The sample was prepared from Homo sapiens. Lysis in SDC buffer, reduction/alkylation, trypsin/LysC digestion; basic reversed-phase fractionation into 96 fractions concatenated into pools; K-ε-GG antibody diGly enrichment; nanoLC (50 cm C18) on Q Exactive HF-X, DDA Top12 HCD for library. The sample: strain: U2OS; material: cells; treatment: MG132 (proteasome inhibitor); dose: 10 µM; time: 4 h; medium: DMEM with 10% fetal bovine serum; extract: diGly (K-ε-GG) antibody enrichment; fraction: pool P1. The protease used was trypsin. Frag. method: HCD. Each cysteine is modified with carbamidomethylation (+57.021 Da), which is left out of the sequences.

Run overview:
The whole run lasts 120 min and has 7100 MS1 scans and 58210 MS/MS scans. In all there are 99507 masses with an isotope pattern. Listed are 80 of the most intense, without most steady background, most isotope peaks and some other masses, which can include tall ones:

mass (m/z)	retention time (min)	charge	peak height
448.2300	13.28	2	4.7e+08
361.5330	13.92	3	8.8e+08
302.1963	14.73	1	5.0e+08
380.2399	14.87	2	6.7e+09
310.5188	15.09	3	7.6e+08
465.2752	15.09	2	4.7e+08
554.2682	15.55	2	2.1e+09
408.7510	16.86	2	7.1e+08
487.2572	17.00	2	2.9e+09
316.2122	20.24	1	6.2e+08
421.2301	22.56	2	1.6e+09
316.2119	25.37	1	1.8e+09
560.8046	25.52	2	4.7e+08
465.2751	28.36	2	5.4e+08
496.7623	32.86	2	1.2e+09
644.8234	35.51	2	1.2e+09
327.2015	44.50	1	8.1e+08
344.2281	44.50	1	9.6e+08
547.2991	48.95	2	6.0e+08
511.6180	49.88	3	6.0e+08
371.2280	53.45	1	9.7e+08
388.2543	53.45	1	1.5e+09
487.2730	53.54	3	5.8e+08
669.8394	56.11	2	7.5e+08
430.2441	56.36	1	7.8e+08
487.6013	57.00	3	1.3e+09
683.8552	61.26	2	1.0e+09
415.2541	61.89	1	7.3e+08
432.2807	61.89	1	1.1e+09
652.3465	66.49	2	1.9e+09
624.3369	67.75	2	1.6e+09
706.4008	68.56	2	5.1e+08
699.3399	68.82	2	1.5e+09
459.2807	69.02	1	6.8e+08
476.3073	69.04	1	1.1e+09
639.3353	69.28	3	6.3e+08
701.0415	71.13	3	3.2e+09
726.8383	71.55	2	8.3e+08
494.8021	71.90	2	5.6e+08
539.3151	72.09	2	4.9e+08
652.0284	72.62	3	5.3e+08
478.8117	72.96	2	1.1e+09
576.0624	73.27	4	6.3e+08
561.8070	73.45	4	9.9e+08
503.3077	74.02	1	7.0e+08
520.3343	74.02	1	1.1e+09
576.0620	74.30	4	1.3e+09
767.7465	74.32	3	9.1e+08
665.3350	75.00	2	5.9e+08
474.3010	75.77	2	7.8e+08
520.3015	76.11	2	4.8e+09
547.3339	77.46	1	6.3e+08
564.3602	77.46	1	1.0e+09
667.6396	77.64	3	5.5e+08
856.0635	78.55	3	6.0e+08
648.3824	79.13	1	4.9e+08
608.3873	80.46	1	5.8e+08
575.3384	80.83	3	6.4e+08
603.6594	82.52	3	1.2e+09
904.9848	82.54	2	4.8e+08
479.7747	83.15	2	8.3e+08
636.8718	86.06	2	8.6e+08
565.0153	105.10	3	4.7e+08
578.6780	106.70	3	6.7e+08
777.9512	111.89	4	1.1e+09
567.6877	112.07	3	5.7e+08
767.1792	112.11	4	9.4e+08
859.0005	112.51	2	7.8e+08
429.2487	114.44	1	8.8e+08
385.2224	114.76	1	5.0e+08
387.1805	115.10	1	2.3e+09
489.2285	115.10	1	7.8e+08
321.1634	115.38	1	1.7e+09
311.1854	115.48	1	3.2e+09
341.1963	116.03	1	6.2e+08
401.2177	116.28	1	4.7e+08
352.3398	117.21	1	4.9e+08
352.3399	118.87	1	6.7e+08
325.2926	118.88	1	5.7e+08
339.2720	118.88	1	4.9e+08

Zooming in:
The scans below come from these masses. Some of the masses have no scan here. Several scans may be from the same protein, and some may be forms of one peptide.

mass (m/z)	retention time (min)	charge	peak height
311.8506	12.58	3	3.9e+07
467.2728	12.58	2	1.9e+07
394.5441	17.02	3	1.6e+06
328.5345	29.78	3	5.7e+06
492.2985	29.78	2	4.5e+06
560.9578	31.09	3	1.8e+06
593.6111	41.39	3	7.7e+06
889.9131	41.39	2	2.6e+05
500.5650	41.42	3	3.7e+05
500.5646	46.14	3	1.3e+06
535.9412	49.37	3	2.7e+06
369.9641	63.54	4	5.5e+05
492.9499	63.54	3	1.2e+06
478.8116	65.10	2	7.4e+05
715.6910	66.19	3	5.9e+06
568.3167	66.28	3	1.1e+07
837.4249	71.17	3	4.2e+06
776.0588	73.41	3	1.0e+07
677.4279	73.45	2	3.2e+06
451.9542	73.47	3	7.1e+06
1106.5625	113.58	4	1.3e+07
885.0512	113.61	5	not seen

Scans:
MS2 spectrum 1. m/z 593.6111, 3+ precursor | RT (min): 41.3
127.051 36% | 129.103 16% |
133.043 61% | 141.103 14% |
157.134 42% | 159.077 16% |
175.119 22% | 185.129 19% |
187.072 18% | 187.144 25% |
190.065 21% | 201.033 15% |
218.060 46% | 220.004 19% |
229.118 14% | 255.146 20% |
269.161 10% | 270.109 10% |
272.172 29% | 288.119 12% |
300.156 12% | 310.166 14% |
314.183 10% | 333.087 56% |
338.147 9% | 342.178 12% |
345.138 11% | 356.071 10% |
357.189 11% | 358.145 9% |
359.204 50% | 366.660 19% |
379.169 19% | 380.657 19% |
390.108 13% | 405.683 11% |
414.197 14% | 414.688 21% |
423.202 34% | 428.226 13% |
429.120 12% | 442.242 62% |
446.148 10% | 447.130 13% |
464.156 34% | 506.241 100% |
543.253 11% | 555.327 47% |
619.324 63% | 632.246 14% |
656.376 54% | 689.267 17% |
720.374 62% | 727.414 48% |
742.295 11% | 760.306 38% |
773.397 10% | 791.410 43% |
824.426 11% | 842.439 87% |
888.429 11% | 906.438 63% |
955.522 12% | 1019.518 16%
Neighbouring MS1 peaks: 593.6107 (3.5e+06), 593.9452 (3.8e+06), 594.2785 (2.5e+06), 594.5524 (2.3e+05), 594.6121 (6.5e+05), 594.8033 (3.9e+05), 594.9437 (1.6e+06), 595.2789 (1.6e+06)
Peaks accounted for:
| m/z | ion |
|---|---|
| 175.119 | y1 |
| 272.172 | y2 |
| 359.204 | y3 |
| 506.241 | y4 |
| 619.324 | y5 |
| 310.166 | y5^2 |
| 720.374 | y6 |
| 791.410 | y7 |
| 906.438 | y8 |
| 1019.518 | y9 |
| 218.060 | b2 |
| 333.087 | b3 |
| 390.108 | b4 |
| 447.130 | b5 |
| 689.267 | b6 |
| 345.138 | b6^2 |
| 760.306 | b7 |
| 380.657 | b7^2 |
| 255.146 | y2-NH3 |
| 342.178 | y3-NH3 |
| 442.242 | y4-CH4SO |
| 555.327 | y5-CH4SO |
| 656.376 | y6-CH4SO |
| 727.414 | y7-CH4SO |
| 773.397 | y7-H2O |
| 842.439 | y8-CH4SO |
| 888.429 | y8-H2O |
| 955.522 | y9-CH4SO |
| 429.120 | b5-H2O |
| 742.295 | b7-H2O |
| 133.043 | a1 |
| 190.065 | a2 |
| 157.134 | AI-CO internal |
| 159.077 | DA-CO internal |
| 185.129 | AI internal |
| 187.072 | DA internal |
| 229.118 | ID internal |
| 270.109 | DAT-H2O internal |
| 288.119 | DAT internal |
| 300.156 | AID internal |
| 314.183 | K(+114.04)A internal |
| 357.189 | GGK(+114.04) internal |
| 428.226 | GGK(+114.04)A internal |
Putative IDs: {"CGDGGK(+114.04)AIDATLM(+15.99)SPR": "99%"}
From: Teneurin-2 (TENM2, Q9NT68)

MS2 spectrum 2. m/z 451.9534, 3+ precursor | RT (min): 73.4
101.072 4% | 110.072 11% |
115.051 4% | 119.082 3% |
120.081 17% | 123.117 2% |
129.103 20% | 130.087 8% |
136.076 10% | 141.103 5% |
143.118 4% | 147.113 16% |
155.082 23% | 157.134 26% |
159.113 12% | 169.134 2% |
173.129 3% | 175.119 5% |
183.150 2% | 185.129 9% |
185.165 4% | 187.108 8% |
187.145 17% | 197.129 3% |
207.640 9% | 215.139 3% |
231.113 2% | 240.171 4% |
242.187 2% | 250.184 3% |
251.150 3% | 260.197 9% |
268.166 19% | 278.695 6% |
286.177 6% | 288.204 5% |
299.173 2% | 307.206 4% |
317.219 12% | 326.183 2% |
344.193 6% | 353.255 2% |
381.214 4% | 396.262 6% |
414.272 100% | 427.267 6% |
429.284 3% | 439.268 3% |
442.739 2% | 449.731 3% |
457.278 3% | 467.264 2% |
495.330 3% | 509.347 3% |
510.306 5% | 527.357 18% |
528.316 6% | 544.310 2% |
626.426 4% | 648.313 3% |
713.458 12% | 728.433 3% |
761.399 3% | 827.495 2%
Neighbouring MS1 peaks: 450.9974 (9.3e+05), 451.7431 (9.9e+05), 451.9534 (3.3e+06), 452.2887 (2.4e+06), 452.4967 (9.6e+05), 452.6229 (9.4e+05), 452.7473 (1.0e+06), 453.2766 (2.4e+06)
Peaks accounted for:
| m/z | ion |
|---|---|
| 147.113 | y1 |
| 260.197 | y2 |
| 317.219 | y3 |
| 159.113 | y3^2 |
| 414.272 | y4 |
| 207.640 | y4^2 |
| 527.357 | y5 |
| 626.426 | y6 |
| 713.458 | y7 |
| 185.129 | b2 |
| 427.267 | b3 |
| 528.316 | b4 |
| 728.433 | b6 |
| 827.495 | b7 |
| 129.103 | y1-H2O |
| 130.087 | y1-NH3 |
| 242.187 | y2-H2O |
| 396.262 | y4-H2O |
| 510.306 | b4-H2O |
| 157.134 | a2 |
| 155.082 | PG internal |
| 187.108 | SV internal |
| 187.145 | TI-CO internal |
| 197.129 | TI-H2O internal |
| 215.139 | TI internal |
| 268.166 | IPG internal |
| 326.183 | K(+114.04)T-H2O internal |
| 344.193 | K(+114.04)T internal |
| 439.268 | LK(+114.04)T-H2O internal |
| 457.278 | LK(+114.04)T internal |
| 544.310 | K(+114.04)TIS internal |
Putative IDs: {"ALK(+114.04)TISVIPGLK": "99%"}
From: Sodium channel protein type 3 subunit alpha (SCN3A, Q9NY46) (or a close relative)

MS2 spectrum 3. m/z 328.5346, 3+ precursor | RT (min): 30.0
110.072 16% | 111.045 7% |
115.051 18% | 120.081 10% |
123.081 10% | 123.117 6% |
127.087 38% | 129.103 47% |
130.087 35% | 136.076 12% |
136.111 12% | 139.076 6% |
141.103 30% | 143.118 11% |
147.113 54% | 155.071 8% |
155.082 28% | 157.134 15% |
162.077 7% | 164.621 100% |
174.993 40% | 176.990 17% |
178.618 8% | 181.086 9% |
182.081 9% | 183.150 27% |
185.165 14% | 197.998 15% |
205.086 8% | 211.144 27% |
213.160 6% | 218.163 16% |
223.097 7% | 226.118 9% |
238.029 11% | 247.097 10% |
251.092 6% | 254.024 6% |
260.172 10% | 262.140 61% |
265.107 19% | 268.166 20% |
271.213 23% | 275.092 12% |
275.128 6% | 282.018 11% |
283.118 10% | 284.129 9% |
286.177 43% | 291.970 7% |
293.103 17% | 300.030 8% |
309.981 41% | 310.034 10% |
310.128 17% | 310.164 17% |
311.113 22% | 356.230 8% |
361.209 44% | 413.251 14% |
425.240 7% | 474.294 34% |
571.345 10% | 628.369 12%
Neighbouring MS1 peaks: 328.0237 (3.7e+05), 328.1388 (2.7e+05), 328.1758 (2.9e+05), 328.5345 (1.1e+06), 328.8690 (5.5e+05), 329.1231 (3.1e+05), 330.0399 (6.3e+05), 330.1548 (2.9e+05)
Peaks accounted for:
| m/z | ion |
|---|---|
| 147.113 | y1 |
| 262.140 | y2 |
| 361.209 | y3 |
| 474.294 | y4 |
| 571.345 | y5 |
| 286.177 | y5^2 |
| 628.369 | y6 |
| 356.230 | b2 |
| 178.618 | b2^2 |
| 413.251 | b3 |
| 129.103 | y1-H2O |
| 130.087 | y1-NH3 |
| 268.166 | IGP internal |
| 425.240 | PLVD internal |
Putative IDs: {"K(+114.04)IGPLVDK": "99%"}
From: Teneurin-2 (TENM2, Q9NT68)

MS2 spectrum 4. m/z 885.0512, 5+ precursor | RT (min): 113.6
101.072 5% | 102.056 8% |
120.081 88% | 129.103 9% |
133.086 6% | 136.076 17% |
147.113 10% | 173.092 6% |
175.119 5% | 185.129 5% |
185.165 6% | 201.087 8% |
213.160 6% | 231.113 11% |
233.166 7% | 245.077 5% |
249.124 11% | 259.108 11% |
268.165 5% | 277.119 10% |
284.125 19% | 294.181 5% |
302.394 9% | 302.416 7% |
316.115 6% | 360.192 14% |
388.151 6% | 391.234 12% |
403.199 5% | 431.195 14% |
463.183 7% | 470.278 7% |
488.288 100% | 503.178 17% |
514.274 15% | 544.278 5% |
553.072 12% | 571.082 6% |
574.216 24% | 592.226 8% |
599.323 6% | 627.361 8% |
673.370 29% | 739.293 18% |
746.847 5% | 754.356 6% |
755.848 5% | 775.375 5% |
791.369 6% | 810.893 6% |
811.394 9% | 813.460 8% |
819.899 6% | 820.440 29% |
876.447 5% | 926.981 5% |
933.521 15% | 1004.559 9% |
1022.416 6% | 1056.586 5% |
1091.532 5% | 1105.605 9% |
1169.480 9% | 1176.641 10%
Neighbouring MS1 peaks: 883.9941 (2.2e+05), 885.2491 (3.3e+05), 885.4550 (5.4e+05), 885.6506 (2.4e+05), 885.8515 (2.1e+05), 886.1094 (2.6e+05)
Peaks accounted for:
| m/z | ion |
|---|---|
| 147.113 | y1 |
| 294.181 | y2 |
| 391.234 | y3 |
| 488.288 | y4 |
| 673.370 | y6 |
| 820.440 | y7 |
| 933.521 | y8 |
| 1004.559 | y9 |
| 1105.605 | y10 |
| 1176.641 | y11 |
| 277.119 | b2 |
| 592.226 | b5 |
| 739.293 | b6 |
| 1022.416 | b9 |
| 1169.480 | b10 |
| 129.103 | y1-H2O |
| 470.278 | y4-H2O |
| 599.323 | y5-NH3 |
| 259.108 | b2-H2O |
| 388.151 | b3-H2O |
| 503.178 | b4-H2O |
| 574.216 | b5-H2O |
| 102.056 | a1 |
| 249.124 | a2 |
| 173.092 | AT internal |
| 185.129 | IA internal |
| 185.165 | LV-CO internal |
| 201.087 | AE internal |
| 213.160 | LV internal |
| 245.077 | ED internal |
| 284.125 | PAD internal |
| 316.115 | EDA internal |
| 431.195 | DAFP internal |
| 463.183 | FEDA internal |
| 544.278 | PADFI internal |
| 101.072 | Imm-Q |
| 120.081 | Imm-F |
| 136.076 | Imm-Y |
Putative IDs: {"EFEDAFPADFIAEGIDQTRGWFYTLLVLATALFGQPPFK": "90%"}
From: Isoleucine--tRNA ligase, cytoplasmic (IARS1, P41252)

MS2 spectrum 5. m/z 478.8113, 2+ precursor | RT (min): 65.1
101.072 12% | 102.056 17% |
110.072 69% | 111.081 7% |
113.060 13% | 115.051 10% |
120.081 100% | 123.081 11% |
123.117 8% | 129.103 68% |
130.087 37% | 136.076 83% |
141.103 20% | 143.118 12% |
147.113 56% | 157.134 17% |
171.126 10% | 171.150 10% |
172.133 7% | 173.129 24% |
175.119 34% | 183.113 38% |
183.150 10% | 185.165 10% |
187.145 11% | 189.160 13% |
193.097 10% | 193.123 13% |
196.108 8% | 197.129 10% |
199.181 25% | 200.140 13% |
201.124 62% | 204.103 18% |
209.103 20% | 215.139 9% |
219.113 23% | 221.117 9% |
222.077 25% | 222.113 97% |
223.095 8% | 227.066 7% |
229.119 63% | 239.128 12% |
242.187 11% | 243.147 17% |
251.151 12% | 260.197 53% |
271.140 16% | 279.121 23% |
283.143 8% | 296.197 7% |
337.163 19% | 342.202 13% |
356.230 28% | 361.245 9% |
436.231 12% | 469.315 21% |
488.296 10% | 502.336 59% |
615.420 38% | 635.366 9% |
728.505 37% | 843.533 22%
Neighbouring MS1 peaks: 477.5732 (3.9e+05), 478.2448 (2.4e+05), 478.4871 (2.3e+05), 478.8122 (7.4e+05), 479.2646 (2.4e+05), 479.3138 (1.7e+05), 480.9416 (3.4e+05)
Peaks accounted for:
| m/z | ion |
|---|---|
| 147.113 | y1 |
| 260.197 | y2 |
| 502.336 | y3 |
| 615.420 | y4 |
| 728.505 | y5 |
| 843.533 | y6 |
| 229.119 | b2 |
| 342.202 | b3 |
| 129.103 | y1-H2O |
| 130.087 | y1-NH3 |
| 242.187 | y2-H2O |
| 201.124 | a2 |
| 469.315 | LLK(+114.04) internal |
Putative IDs: {"LDLLK(+114.04)LK": "90%", "IDLLK(+114.04)IK": "5%"}
From: Isoleucine--tRNA ligase, cytoplasmic (IARS1, P41252) (or a close relative)

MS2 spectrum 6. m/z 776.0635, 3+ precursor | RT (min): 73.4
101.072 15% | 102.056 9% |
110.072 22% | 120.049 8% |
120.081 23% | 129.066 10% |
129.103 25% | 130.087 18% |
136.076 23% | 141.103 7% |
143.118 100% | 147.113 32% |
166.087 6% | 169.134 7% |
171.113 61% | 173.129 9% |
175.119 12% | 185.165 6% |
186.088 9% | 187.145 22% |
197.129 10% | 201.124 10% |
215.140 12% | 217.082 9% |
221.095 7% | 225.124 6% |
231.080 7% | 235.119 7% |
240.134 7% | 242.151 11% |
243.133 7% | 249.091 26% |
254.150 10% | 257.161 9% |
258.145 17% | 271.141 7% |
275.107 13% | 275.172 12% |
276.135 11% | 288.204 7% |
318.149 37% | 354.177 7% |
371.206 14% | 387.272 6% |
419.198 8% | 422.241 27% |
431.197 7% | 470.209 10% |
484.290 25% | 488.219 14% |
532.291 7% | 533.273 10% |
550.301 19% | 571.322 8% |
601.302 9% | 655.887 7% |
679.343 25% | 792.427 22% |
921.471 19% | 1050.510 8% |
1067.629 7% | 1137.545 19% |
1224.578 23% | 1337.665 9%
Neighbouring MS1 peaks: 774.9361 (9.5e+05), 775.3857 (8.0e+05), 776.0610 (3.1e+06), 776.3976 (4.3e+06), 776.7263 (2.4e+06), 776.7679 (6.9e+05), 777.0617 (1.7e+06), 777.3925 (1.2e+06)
Peaks accounted for:
| m/z | ion |
|---|---|
| 147.113 | y1 |
| 275.172 | y2 |
| 422.241 | y3 |
| 550.301 | y4 |
| 679.343 | y5 |
| 792.427 | y6 |
| 921.471 | y7 |
| 1050.510 | y8 |
| 1137.545 | y9 |
| 1224.578 | y10 |
| 1337.665 | y11 |
| 171.113 | b2 |
| 318.149 | b3 |
| 419.198 | b4 |
| 129.103 | y1-H2O |
| 130.087 | y1-NH3 |
| 257.161 | y2-H2O |
| 258.145 | y2-NH3 |
| 532.291 | y4-H2O |
| 533.273 | y4-NH3 |
| 254.150 | b3-CH4SO |
| 488.219 | b5-H2O |
| 601.302 | b6-H2O |
| 143.118 | a2 |
| 173.129 | SI-CO internal |
| 201.124 | SI internal |
| 215.140 | EL-CO internal |
| 217.082 | SE internal |
| 221.095 | M(+15.99)T-CO internal |
| 225.124 | EL-H2O internal |
| 231.080 | M(+15.99)T-H2O internal |
| 242.151 | QL internal |
| 243.133 | EL internal |
| 249.091 | M(+15.99)T internal |
| 276.135 | QF internal |
| 371.206 | K(+114.04)Q internal |
| 484.290 | IK(+114.04)Q internal |
| 571.322 | SIK(+114.04)Q internal |
| 101.072 | Imm-Q |
| 102.056 | Imm-E |
| 120.081 | Imm-F |
Putative IDs: {"AVM(+15.99)TSIK(+114.04)QLSSEELEQFQK": "90%"}
From: Isoleucine--tRNA ligase, cytoplasmic (IARS1, P41252)

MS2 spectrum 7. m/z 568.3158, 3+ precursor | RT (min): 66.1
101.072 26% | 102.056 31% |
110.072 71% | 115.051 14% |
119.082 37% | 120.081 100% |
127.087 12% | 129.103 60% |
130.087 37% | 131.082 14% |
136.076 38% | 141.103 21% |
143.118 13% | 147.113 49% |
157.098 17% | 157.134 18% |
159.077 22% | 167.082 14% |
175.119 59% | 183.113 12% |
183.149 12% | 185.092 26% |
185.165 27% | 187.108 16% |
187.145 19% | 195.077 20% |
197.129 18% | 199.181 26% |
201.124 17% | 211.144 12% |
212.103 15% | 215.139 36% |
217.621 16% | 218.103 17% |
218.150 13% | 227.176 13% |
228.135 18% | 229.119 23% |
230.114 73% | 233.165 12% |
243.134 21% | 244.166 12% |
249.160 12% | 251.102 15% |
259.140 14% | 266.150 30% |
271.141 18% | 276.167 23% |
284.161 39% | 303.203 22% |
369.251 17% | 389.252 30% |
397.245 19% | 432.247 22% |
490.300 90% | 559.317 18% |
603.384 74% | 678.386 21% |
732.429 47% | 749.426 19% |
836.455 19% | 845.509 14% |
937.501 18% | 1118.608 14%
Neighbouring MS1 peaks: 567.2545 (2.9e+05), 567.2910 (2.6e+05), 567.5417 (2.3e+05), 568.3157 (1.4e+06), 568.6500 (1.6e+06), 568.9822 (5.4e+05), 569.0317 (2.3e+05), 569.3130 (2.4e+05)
Peaks accounted for:
| m/z | ion |
|---|---|
| 175.119 | y1 |
| 276.167 | y2 |
| 389.252 | y3 |
| 490.300 | y4 |
| 603.384 | y5 |
| 732.429 | y6 |
| 845.509 | y7 |
| 1118.608 | y10 |
| 230.114 | b2 |
| 259.140 | y2-NH3 |
| 212.103 | b2-H2O |
| 101.072 | Imm-Q |
| 102.056 | Imm-E |
Putative IDs: {"TQLK(+114.04)GSELEITLTR": "99%"}
From: Isoleucine--tRNA ligase, cytoplasmic (IARS1, P41252)

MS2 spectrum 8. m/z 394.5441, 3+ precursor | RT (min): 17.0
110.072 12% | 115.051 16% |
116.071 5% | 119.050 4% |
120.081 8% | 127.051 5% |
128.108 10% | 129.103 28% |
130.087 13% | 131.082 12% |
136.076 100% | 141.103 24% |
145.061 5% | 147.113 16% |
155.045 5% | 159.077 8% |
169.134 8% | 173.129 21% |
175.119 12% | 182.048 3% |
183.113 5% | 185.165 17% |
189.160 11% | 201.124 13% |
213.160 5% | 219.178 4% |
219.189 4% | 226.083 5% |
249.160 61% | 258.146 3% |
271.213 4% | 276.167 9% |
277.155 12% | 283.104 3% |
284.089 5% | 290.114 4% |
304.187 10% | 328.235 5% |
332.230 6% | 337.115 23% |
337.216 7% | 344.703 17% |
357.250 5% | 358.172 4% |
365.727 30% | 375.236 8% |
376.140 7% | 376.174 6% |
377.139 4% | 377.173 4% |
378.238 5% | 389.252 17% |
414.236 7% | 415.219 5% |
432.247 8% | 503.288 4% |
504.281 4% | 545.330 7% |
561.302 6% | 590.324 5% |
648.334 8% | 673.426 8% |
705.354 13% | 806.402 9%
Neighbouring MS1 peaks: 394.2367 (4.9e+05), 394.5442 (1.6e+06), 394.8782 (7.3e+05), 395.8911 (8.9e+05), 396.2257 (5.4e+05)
Peaks accounted for:
| m/z | ion |
|---|---|
| 147.113 | y1 |
| 389.252 | y2 |
| 504.281 | y3 |
| 561.302 | y4 |
| 648.334 | y5 |
| 705.354 | y6 |
| 806.402 | y7 |
| 277.155 | b2 |
| 129.103 | y1-H2O |
| 130.087 | y1-NH3 |
| 249.160 | a2 |
| 258.146 | VTG internal |
| 136.076 | Imm-Y |
Putative IDs: {"YIVTGSGDK(+114.04)K": "99%"}
From: Transducin-like enhancer protein 1 (TLE1, Q04724) (or a close relative)

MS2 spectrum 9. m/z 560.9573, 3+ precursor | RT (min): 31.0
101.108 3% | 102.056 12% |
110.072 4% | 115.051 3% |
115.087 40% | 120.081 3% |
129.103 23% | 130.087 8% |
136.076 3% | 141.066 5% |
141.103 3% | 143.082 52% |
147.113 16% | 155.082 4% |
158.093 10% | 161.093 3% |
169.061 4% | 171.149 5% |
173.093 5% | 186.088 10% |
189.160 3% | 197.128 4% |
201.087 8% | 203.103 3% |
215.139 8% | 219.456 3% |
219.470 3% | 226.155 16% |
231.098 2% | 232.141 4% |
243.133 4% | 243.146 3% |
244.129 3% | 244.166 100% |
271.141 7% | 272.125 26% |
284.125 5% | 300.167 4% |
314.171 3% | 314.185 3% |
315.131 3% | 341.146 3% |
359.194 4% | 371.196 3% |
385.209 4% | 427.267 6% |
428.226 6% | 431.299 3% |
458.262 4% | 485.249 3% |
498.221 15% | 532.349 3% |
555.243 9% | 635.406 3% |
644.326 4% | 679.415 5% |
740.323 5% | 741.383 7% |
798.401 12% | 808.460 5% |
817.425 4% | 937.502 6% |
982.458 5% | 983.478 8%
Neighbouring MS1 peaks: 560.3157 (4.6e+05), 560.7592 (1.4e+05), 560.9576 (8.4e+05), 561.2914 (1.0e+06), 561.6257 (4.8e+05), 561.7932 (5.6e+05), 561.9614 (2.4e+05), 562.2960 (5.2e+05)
Peaks accounted for:
| m/z | ion |
|---|---|
| 147.113 | y1 |
| 244.166 | y2 |
| 359.194 | y3 |
| 458.262 | y4 |
| 644.326 | y6 |
| 741.383 | y7 |
| 371.196 | y7^2 |
| 798.401 | y8 |
| 983.478 | y10 |
| 143.082 | b2 |
| 272.125 | b3 |
| 385.209 | b4 |
| 129.103 | y1-H2O |
| 130.087 | y1-NH3 |
| 226.155 | y2-H2O |
| 115.087 | a2 |
| 244.129 | a3 |
| 155.082 | GP internal |
| 158.093 | GQ-CO internal |
| 173.093 | AE-CO internal |
| 186.088 | GQ internal |
| 201.087 | AE internal |
| 215.139 | EL-CO internal |
| 243.133 | EL internal |
| 284.125 | PGE internal |
| 300.167 | K(+114.04)G internal |
| 314.171 | AEL internal |
| 314.185 | AK(+114.04) internal |
| 341.146 | GPGE internal |
| 427.267 | LAK(+114.04) internal |
| 428.226 | K(+114.04)GQ internal |
| 485.249 | K(+114.04)GQG internal |
| 498.221 | PGEVD internal |
| 101.108 | Imm-K |
| 102.056 | Imm-E |
Putative IDs: {"AAELAK(+114.04)GQGPGEVDPK": "99%"}
From: NADH dehydrogenase [ubiquinone] 1 beta subcomplex subunit 7 (NDUFB7, P17568)

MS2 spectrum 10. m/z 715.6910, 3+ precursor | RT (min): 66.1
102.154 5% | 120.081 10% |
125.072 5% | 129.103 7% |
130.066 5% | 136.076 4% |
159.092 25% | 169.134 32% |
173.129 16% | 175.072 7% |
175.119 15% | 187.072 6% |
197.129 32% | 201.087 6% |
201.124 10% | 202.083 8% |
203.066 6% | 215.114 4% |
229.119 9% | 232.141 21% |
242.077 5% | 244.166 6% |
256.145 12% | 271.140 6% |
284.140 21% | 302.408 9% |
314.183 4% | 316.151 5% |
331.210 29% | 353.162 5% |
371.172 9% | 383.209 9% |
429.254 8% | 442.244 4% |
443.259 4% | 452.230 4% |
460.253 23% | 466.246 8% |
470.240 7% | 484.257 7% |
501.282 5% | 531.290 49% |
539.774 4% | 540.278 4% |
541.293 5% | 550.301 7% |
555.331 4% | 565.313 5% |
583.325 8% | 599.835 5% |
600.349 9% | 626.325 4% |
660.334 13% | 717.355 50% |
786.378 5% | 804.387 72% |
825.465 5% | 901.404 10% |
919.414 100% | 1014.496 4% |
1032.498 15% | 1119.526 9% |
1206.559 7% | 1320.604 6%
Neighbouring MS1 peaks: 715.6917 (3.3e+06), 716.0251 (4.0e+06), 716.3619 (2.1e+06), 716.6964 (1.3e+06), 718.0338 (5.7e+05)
Peaks accounted for:
| m/z | ion |
|---|---|
| 175.119 | y1 |
| 232.141 | y2 |
| 331.210 | y3 |
| 460.253 | y4 |
| 531.290 | y5 |
| 660.334 | y6 |
| 717.355 | y7 |
| 804.387 | y8 |
| 919.414 | y9 |
| 1032.498 | y10 |
| 1119.526 | y11 |
| 1206.559 | y12 |
| 1320.604 | y13 |
| 197.129 | b2 |
| 383.209 | b3 |
| 470.240 | b4 |
| 583.325 | b5 |
| 825.465 | b6 |
| 215.114 | y2-NH3 |
| 314.183 | y3-NH3 |
| 442.244 | y4-H2O |
| 786.378 | y8-H2O |
| 901.404 | y9-H2O |
| 1014.496 | y10-H2O |
| 452.230 | b4-H2O |
| 565.313 | b5-H2O |
| 169.134 | a2 |
| 555.331 | a5 |
| 173.129 | SL-CO internal |
| 175.072 | SS internal |
| 187.072 | GE internal |
| 201.087 | EA internal |
| 201.124 | SL internal |
| 202.083 | NS internal |
| 203.066 | DS internal |
| 229.119 | ID internal |
| 256.145 | PW-CO internal |
| 284.140 | PW internal |
| 316.151 | SID internal |
| 353.162 | PWS-H2O internal |
| 371.172 | PWS internal |
| 443.259 | SLK(+114.04) internal |
| 484.257 | PWSL internal |
| 159.092 | Imm-W |
Putative IDs: {"VPWSLK(+114.04)NSSIDSGEAEVGR": "99%"}
From: Teneurin-2 (TENM2, Q9NT68)

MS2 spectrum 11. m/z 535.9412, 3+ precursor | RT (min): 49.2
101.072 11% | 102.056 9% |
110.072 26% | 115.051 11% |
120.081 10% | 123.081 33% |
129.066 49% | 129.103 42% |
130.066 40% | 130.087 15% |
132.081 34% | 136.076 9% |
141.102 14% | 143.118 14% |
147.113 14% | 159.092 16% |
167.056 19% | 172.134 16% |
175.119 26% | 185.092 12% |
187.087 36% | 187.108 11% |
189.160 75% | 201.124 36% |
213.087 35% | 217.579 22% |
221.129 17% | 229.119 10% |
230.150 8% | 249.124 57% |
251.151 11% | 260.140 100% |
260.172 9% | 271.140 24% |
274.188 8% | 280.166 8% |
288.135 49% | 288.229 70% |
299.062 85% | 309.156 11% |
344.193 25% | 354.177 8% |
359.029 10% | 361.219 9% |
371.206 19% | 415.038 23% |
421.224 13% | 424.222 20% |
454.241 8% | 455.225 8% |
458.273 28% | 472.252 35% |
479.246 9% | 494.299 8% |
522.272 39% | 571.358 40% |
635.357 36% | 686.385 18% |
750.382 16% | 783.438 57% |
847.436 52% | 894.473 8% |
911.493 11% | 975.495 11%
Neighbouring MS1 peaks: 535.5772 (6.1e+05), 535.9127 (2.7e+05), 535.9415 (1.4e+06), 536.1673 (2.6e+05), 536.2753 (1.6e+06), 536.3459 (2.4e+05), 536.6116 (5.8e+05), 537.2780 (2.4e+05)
Peaks accounted for:
| m/z | ion |
|---|---|
| 175.119 | y1 |
| 274.188 | y2 |
| 421.224 | y3 |
| 522.272 | y4 |
| 635.357 | y5 |
| 750.382 | y6 |
| 847.436 | y7 |
| 424.222 | y7^2 |
| 975.495 | y8 |
| 288.135 | b2 |
| 458.273 | y4-CH4SO |
| 571.358 | y5-CH4SO |
| 686.385 | y6-CH4SO |
| 783.438 | y7-CH4SO |
| 911.493 | y8-CH4SO |
| 479.246 | y8-H2O^2 |
| 260.140 | a2 |
| 454.241 | TK(+114.04)Q-H2O internal |
| 472.252 | TK(+114.04)Q internal |
| 101.072 | Imm-Q |
| 159.092 | Imm-W |
Putative IDs: {"TWTK(+114.04)QPDLTM(+15.99)VR": "99%"}
From: Gigaxonin (GAN, Q9H2C0)

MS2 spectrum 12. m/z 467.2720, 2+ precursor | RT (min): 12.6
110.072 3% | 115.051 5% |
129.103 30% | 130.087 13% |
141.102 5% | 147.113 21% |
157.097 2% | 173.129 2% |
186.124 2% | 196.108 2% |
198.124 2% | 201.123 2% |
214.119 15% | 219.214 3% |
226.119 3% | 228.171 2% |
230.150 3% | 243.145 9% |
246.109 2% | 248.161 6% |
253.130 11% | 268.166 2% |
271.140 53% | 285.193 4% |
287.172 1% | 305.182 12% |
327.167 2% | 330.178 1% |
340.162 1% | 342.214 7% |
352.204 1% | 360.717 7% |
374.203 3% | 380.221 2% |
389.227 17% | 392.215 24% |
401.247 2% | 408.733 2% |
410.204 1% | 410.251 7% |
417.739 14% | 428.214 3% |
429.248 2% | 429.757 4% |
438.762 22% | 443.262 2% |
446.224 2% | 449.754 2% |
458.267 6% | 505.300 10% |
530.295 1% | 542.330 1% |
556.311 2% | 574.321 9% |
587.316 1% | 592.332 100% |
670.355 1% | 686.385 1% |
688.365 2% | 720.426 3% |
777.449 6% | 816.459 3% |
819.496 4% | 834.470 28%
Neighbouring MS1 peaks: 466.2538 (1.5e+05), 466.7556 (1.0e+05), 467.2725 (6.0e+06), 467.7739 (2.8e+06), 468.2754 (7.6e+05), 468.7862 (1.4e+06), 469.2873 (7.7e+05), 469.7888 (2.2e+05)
Peaks accounted for:
| m/z | ion |
|---|---|
| 147.113 | y1 |
| 248.161 | y2 |
| 305.182 | y3 |
| 392.215 | y4 |
| 505.300 | y5 |
| 592.332 | y6 |
| 834.470 | y7 |
| 417.739 | y7^2 |
| 342.214 | b2 |
| 429.248 | b3 |
| 542.330 | b4 |
| 686.385 | b6 |
| 129.103 | y1-H2O |
| 130.087 | y1-NH3 |
| 230.150 | y2-H2O |
| 287.172 | y3-H2O |
| 374.203 | y4-H2O |
| 574.321 | y6-H2O |
| 816.459 | y7-H2O |
| 408.733 | y7-H2O^2 |
| 458.267 | precursor-H2O^2 |
| 173.129 | SL-CO internal |
| 201.123 | SL internal |
| 246.109 | SGT internal |
| 330.178 | K(+114.04)S internal |
| 443.262 | K(+114.04)SL internal |
| 530.295 | K(+114.04)SLS internal |
Putative IDs: {"VK(+114.04)SLSGTK": "99%"}
From: Teneurin-2 (TENM2, Q9NT68)

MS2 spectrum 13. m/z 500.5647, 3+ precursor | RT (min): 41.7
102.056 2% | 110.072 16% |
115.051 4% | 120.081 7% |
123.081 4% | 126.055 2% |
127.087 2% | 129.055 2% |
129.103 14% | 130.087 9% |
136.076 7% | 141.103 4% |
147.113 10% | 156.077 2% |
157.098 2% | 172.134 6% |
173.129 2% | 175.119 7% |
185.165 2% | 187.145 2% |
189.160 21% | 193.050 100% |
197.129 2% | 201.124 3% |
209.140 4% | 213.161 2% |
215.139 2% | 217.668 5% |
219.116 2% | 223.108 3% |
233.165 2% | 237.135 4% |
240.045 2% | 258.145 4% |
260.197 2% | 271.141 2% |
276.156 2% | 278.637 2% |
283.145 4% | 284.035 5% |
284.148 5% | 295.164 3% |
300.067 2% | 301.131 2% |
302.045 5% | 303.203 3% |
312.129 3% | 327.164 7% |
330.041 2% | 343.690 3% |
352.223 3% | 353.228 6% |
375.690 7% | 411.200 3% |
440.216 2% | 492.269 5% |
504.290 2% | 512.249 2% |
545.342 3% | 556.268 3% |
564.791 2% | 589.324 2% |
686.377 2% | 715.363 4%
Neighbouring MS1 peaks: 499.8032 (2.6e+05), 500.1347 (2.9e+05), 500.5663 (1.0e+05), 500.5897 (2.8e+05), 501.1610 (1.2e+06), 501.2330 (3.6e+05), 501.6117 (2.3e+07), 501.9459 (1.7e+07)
Peaks accounted for:
| m/z | ion |
|---|---|
| 175.119 | y1 |
| 556.268 | y4 |
| 278.637 | y4^2 |
| 327.164 | y5^2 |
| 375.690 | y6^2 |
| 492.269 | y4-CH4SO |
| 589.324 | y5-CH4SO |
| 295.164 | y5-CH4SO^2 |
| 686.377 | y6-CH4SO |
| 343.690 | y6-CH4SO^2 |
| 157.098 | a2 |
| 110.072 | Imm-H |
| 120.081 | Imm-F |
Putative IDs: {"SPM(+15.99)VGFDPPPHM(+15.99)R": "25%", "LSGPSNSSMEDFTK": "5%", "other": "70%"}
From: Transducin-like enhancer protein 1 (TLE1, Q04724), if the peptide is right

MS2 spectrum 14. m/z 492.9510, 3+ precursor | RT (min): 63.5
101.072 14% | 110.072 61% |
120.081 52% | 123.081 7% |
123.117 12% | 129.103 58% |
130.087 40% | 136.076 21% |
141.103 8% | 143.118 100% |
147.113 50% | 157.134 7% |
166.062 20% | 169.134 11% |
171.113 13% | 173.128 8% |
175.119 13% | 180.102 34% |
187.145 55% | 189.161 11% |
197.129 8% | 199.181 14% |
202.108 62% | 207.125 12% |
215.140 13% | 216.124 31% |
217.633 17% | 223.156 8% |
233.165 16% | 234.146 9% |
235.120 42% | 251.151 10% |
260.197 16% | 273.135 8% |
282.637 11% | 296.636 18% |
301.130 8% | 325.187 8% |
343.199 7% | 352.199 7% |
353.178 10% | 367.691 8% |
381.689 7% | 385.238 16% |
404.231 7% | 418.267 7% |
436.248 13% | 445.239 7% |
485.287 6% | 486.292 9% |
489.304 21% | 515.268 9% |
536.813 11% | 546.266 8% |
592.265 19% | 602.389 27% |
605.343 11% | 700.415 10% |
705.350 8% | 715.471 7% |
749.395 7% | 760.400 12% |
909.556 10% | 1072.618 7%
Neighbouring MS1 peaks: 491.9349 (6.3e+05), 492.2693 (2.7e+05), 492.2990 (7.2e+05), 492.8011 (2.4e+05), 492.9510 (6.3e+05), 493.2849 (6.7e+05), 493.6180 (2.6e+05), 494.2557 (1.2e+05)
Peaks accounted for:
| m/z | ion |
|---|---|
| 147.113 | y1 |
| 260.197 | y2 |
| 418.267 | y4 |
| 489.304 | y5 |
| 602.389 | y6 |
| 715.471 | y7 |
| 909.556 | y9 |
| 1072.618 | y10 |
| 536.813 | y10^2 |
| 605.343 | y11^2 |
| 436.248 | y12^3 |
| 171.113 | b2 |
| 381.689 | b7^2 |
| 129.103 | y1-H2O |
| 130.087 | y1-NH3 |
| 143.118 | a2 |
| 343.199 | LAGT internal |
| 592.265 | PHYGH internal |
| 705.350 | PHYGHI internal |
| 110.072 | Imm-H |
| 136.076 | Imm-Y |
Putative IDs: {"GLPHYGHILAGTIK": "99%"}
From: Isoleucine--tRNA ligase, cytoplasmic (IARS1, P41252)

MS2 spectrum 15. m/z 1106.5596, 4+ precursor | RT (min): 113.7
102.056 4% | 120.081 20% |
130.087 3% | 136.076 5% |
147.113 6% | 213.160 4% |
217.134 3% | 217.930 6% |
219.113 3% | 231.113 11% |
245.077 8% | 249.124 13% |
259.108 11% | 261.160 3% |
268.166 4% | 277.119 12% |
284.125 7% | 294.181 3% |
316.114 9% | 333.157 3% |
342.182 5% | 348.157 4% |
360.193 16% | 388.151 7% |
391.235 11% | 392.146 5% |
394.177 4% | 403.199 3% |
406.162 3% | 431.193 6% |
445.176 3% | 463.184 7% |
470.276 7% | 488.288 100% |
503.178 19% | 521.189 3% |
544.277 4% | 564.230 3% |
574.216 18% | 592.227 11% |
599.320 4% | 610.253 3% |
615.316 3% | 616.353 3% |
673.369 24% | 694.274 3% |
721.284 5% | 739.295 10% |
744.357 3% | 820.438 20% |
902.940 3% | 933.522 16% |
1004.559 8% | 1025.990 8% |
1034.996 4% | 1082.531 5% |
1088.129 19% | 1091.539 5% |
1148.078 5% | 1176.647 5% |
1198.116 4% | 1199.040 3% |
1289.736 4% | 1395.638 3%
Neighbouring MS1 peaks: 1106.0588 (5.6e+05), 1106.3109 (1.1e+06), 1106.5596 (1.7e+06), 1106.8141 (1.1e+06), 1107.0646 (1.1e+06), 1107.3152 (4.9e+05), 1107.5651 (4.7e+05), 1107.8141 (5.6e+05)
Peaks accounted for:
| m/z | ion |
|---|---|
| 147.113 | y1 |
| 294.181 | y2 |
| 391.235 | y3 |
| 488.288 | y4 |
| 616.353 | y5 |
| 673.369 | y6 |
| 820.438 | y7 |
| 933.522 | y8 |
| 1004.559 | y9 |
| 1176.647 | y11 |
| 1289.736 | y12 |
| 277.119 | b2 |
| 406.162 | b3 |
| 521.189 | b4 |
| 592.227 | b5 |
| 739.295 | b6 |
| 1199.040 | b21^2 |
| 130.087 | y1-NH3 |
| 470.276 | y4-H2O |
| 599.320 | y5-NH3 |
| 259.108 | b2-H2O |
| 388.151 | b3-H2O |
| 503.178 | b4-H2O |
| 574.216 | b5-H2O |
| 721.284 | b6-H2O |
| 1395.638 | b24-H2O^2 |
| 102.056 | a1 |
| 249.124 | a2 |
| 564.230 | a5 |
| 213.160 | LV internal |
| 219.113 | AF internal |
| 245.077 | ED internal |
| 261.160 | FI internal |
| 284.125 | PAD internal |
| 316.114 | EDA internal |
| 333.157 | FGQ internal |
| 342.182 | PPF internal |
| 392.146 | FED internal |
| 431.193 | DAFP internal |
| 463.184 | FEDA internal |
| 544.277 | PADFI internal |
| 615.316 | PADFIA internal |
| 120.081 | Imm-F |
| 136.076 | Imm-Y |
Putative IDs: {"EFEDAFPADFIAEGIDQ(+0.98)TRGWFYTLLVLATALFGQPPFK as its M+1 isotope": "50%", "EFEDAFPADFIAEGIDQTRGWFYTLLVLATALFGQPPFK as its M+2 isotope": "35%"}
From: Isoleucine--tRNA ligase, cytoplasmic (IARS1, P41252)

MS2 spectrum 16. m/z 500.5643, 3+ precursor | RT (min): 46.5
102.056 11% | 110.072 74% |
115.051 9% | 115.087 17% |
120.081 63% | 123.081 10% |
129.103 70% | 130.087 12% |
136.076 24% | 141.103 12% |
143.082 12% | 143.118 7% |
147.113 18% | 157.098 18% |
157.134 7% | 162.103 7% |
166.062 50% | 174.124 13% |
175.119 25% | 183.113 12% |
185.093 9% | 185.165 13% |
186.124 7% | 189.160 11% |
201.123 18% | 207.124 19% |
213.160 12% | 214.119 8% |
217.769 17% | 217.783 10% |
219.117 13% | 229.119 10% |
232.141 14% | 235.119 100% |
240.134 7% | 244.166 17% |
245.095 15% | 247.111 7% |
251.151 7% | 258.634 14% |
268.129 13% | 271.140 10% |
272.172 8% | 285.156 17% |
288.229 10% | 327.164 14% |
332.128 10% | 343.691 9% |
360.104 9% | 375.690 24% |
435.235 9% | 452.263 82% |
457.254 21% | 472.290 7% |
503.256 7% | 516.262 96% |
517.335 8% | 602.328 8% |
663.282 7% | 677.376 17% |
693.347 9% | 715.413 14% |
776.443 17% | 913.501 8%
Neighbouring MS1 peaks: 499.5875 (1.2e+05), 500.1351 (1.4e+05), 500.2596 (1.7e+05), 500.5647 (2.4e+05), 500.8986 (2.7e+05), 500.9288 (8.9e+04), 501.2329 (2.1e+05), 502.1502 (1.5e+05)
Peaks accounted for:
| m/z | ion |
|---|---|
| 175.119 | y1 |
| 516.262 | y4 |
| 258.634 | y4^2 |
| 327.164 | y5^2 |
| 375.690 | y6^2 |
| 185.093 | b2 |
| 332.128 | b3 |
| 663.282 | b12^2 |
| 452.263 | y4-CH4SO |
| 343.691 | y6-CH4SO^2 |
| 268.129 | b3-CH4SO |
| 157.098 | a2 |
| 110.072 | Imm-H |
| 120.081 | Imm-F |
Putative IDs: {"SPM(+15.99)VGFDPHPPM(+15.99)R": "98%"}
From: a variant or close relative of Transducin-like enhancer protein 1 (TLE1, Q04724)

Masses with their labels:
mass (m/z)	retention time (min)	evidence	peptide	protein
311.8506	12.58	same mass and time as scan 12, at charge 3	VK(+114.04)SLSGTK	TENM2
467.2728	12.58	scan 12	VK(+114.04)SLSGTK	TENM2
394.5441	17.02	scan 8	YIVTGSGDK(+114.04)K	TLE1 (or a close relative)
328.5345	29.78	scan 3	K(+114.04)IGPLVDK	TENM2
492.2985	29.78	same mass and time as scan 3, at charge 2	K(+114.04)IGPLVDK	TENM2
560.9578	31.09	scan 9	AAELAK(+114.04)GQGPGEVDPK	NDUFB7
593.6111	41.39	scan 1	CGDGGK(+114.04)AIDATLM(+15.99)SPR	TENM2
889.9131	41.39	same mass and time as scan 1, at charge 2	CGDGGK(+114.04)AIDATLM(+15.99)SPR	TENM2
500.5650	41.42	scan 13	SPM(+15.99)VGFDPPPHM(+15.99)R (only a guess)	TLE1, if the peptide is right
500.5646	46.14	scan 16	SPM(+15.99)VGFDPHPPM(+15.99)R	a variant or close relative of TLE1
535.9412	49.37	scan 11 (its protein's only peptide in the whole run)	TWTK(+114.04)QPDLTM(+15.99)VR	GAN (rests on one peptide)
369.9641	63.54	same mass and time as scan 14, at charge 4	GLPHYGHILAGTIK	IARS1
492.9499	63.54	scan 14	GLPHYGHILAGTIK	IARS1
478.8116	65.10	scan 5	LDLLK(+114.04)LK	IARS1 (or a close relative)
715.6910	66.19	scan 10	VPWSLK(+114.04)NSSIDSGEAEVGR	TENM2
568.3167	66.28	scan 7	TQLK(+114.04)GSELEITLTR	IARS1
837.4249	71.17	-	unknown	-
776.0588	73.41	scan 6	AVM(+15.99)TSIK(+114.04)QLSSEELEQFQK	IARS1
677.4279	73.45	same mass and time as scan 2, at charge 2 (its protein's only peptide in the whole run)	ALK(+114.04)TISVIPGLK	SCN3A (or a close relative) (rests on one peptide)
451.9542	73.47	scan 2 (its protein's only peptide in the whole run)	ALK(+114.04)TISVIPGLK	SCN3A (or a close relative) (rests on one peptide)
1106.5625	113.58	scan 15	EFEDAFPADFIAEGIDQ(+0.98)TRGWFYTLLVLATALFGQPPFK as its M+1 isotope (uncertain)	IARS1
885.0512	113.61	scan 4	EFEDAFPADFIAEGIDQTRGWFYTLLVLATALFGQPPFK	IARS1

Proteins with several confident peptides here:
- Scans 1, 3, 10 and 12: 4 peptides of Teneurin-2 (TENM2, Q9NT68). These scans cover residues 437-455, 1313-1320, 1344-1359 and 2067-2074 of its 2774 residues.
- Scans 4, 5, 6, 7, 14 and 15: 5 peptides of Isoleucine--tRNA ligase, cytoplasmic (IARS1, P41252). These scans cover residues 52-65, 547-585, 911-929, 1058-1071 and 1109-1115 of its 1262 residues. 1 of the peptides could also come from a close relative.
- Scans 8 and 16: 2 peptides of Transducin-like enhancer protein 1 (TLE1, Q04724) or of its close relatives. Scan 13 may belong here too.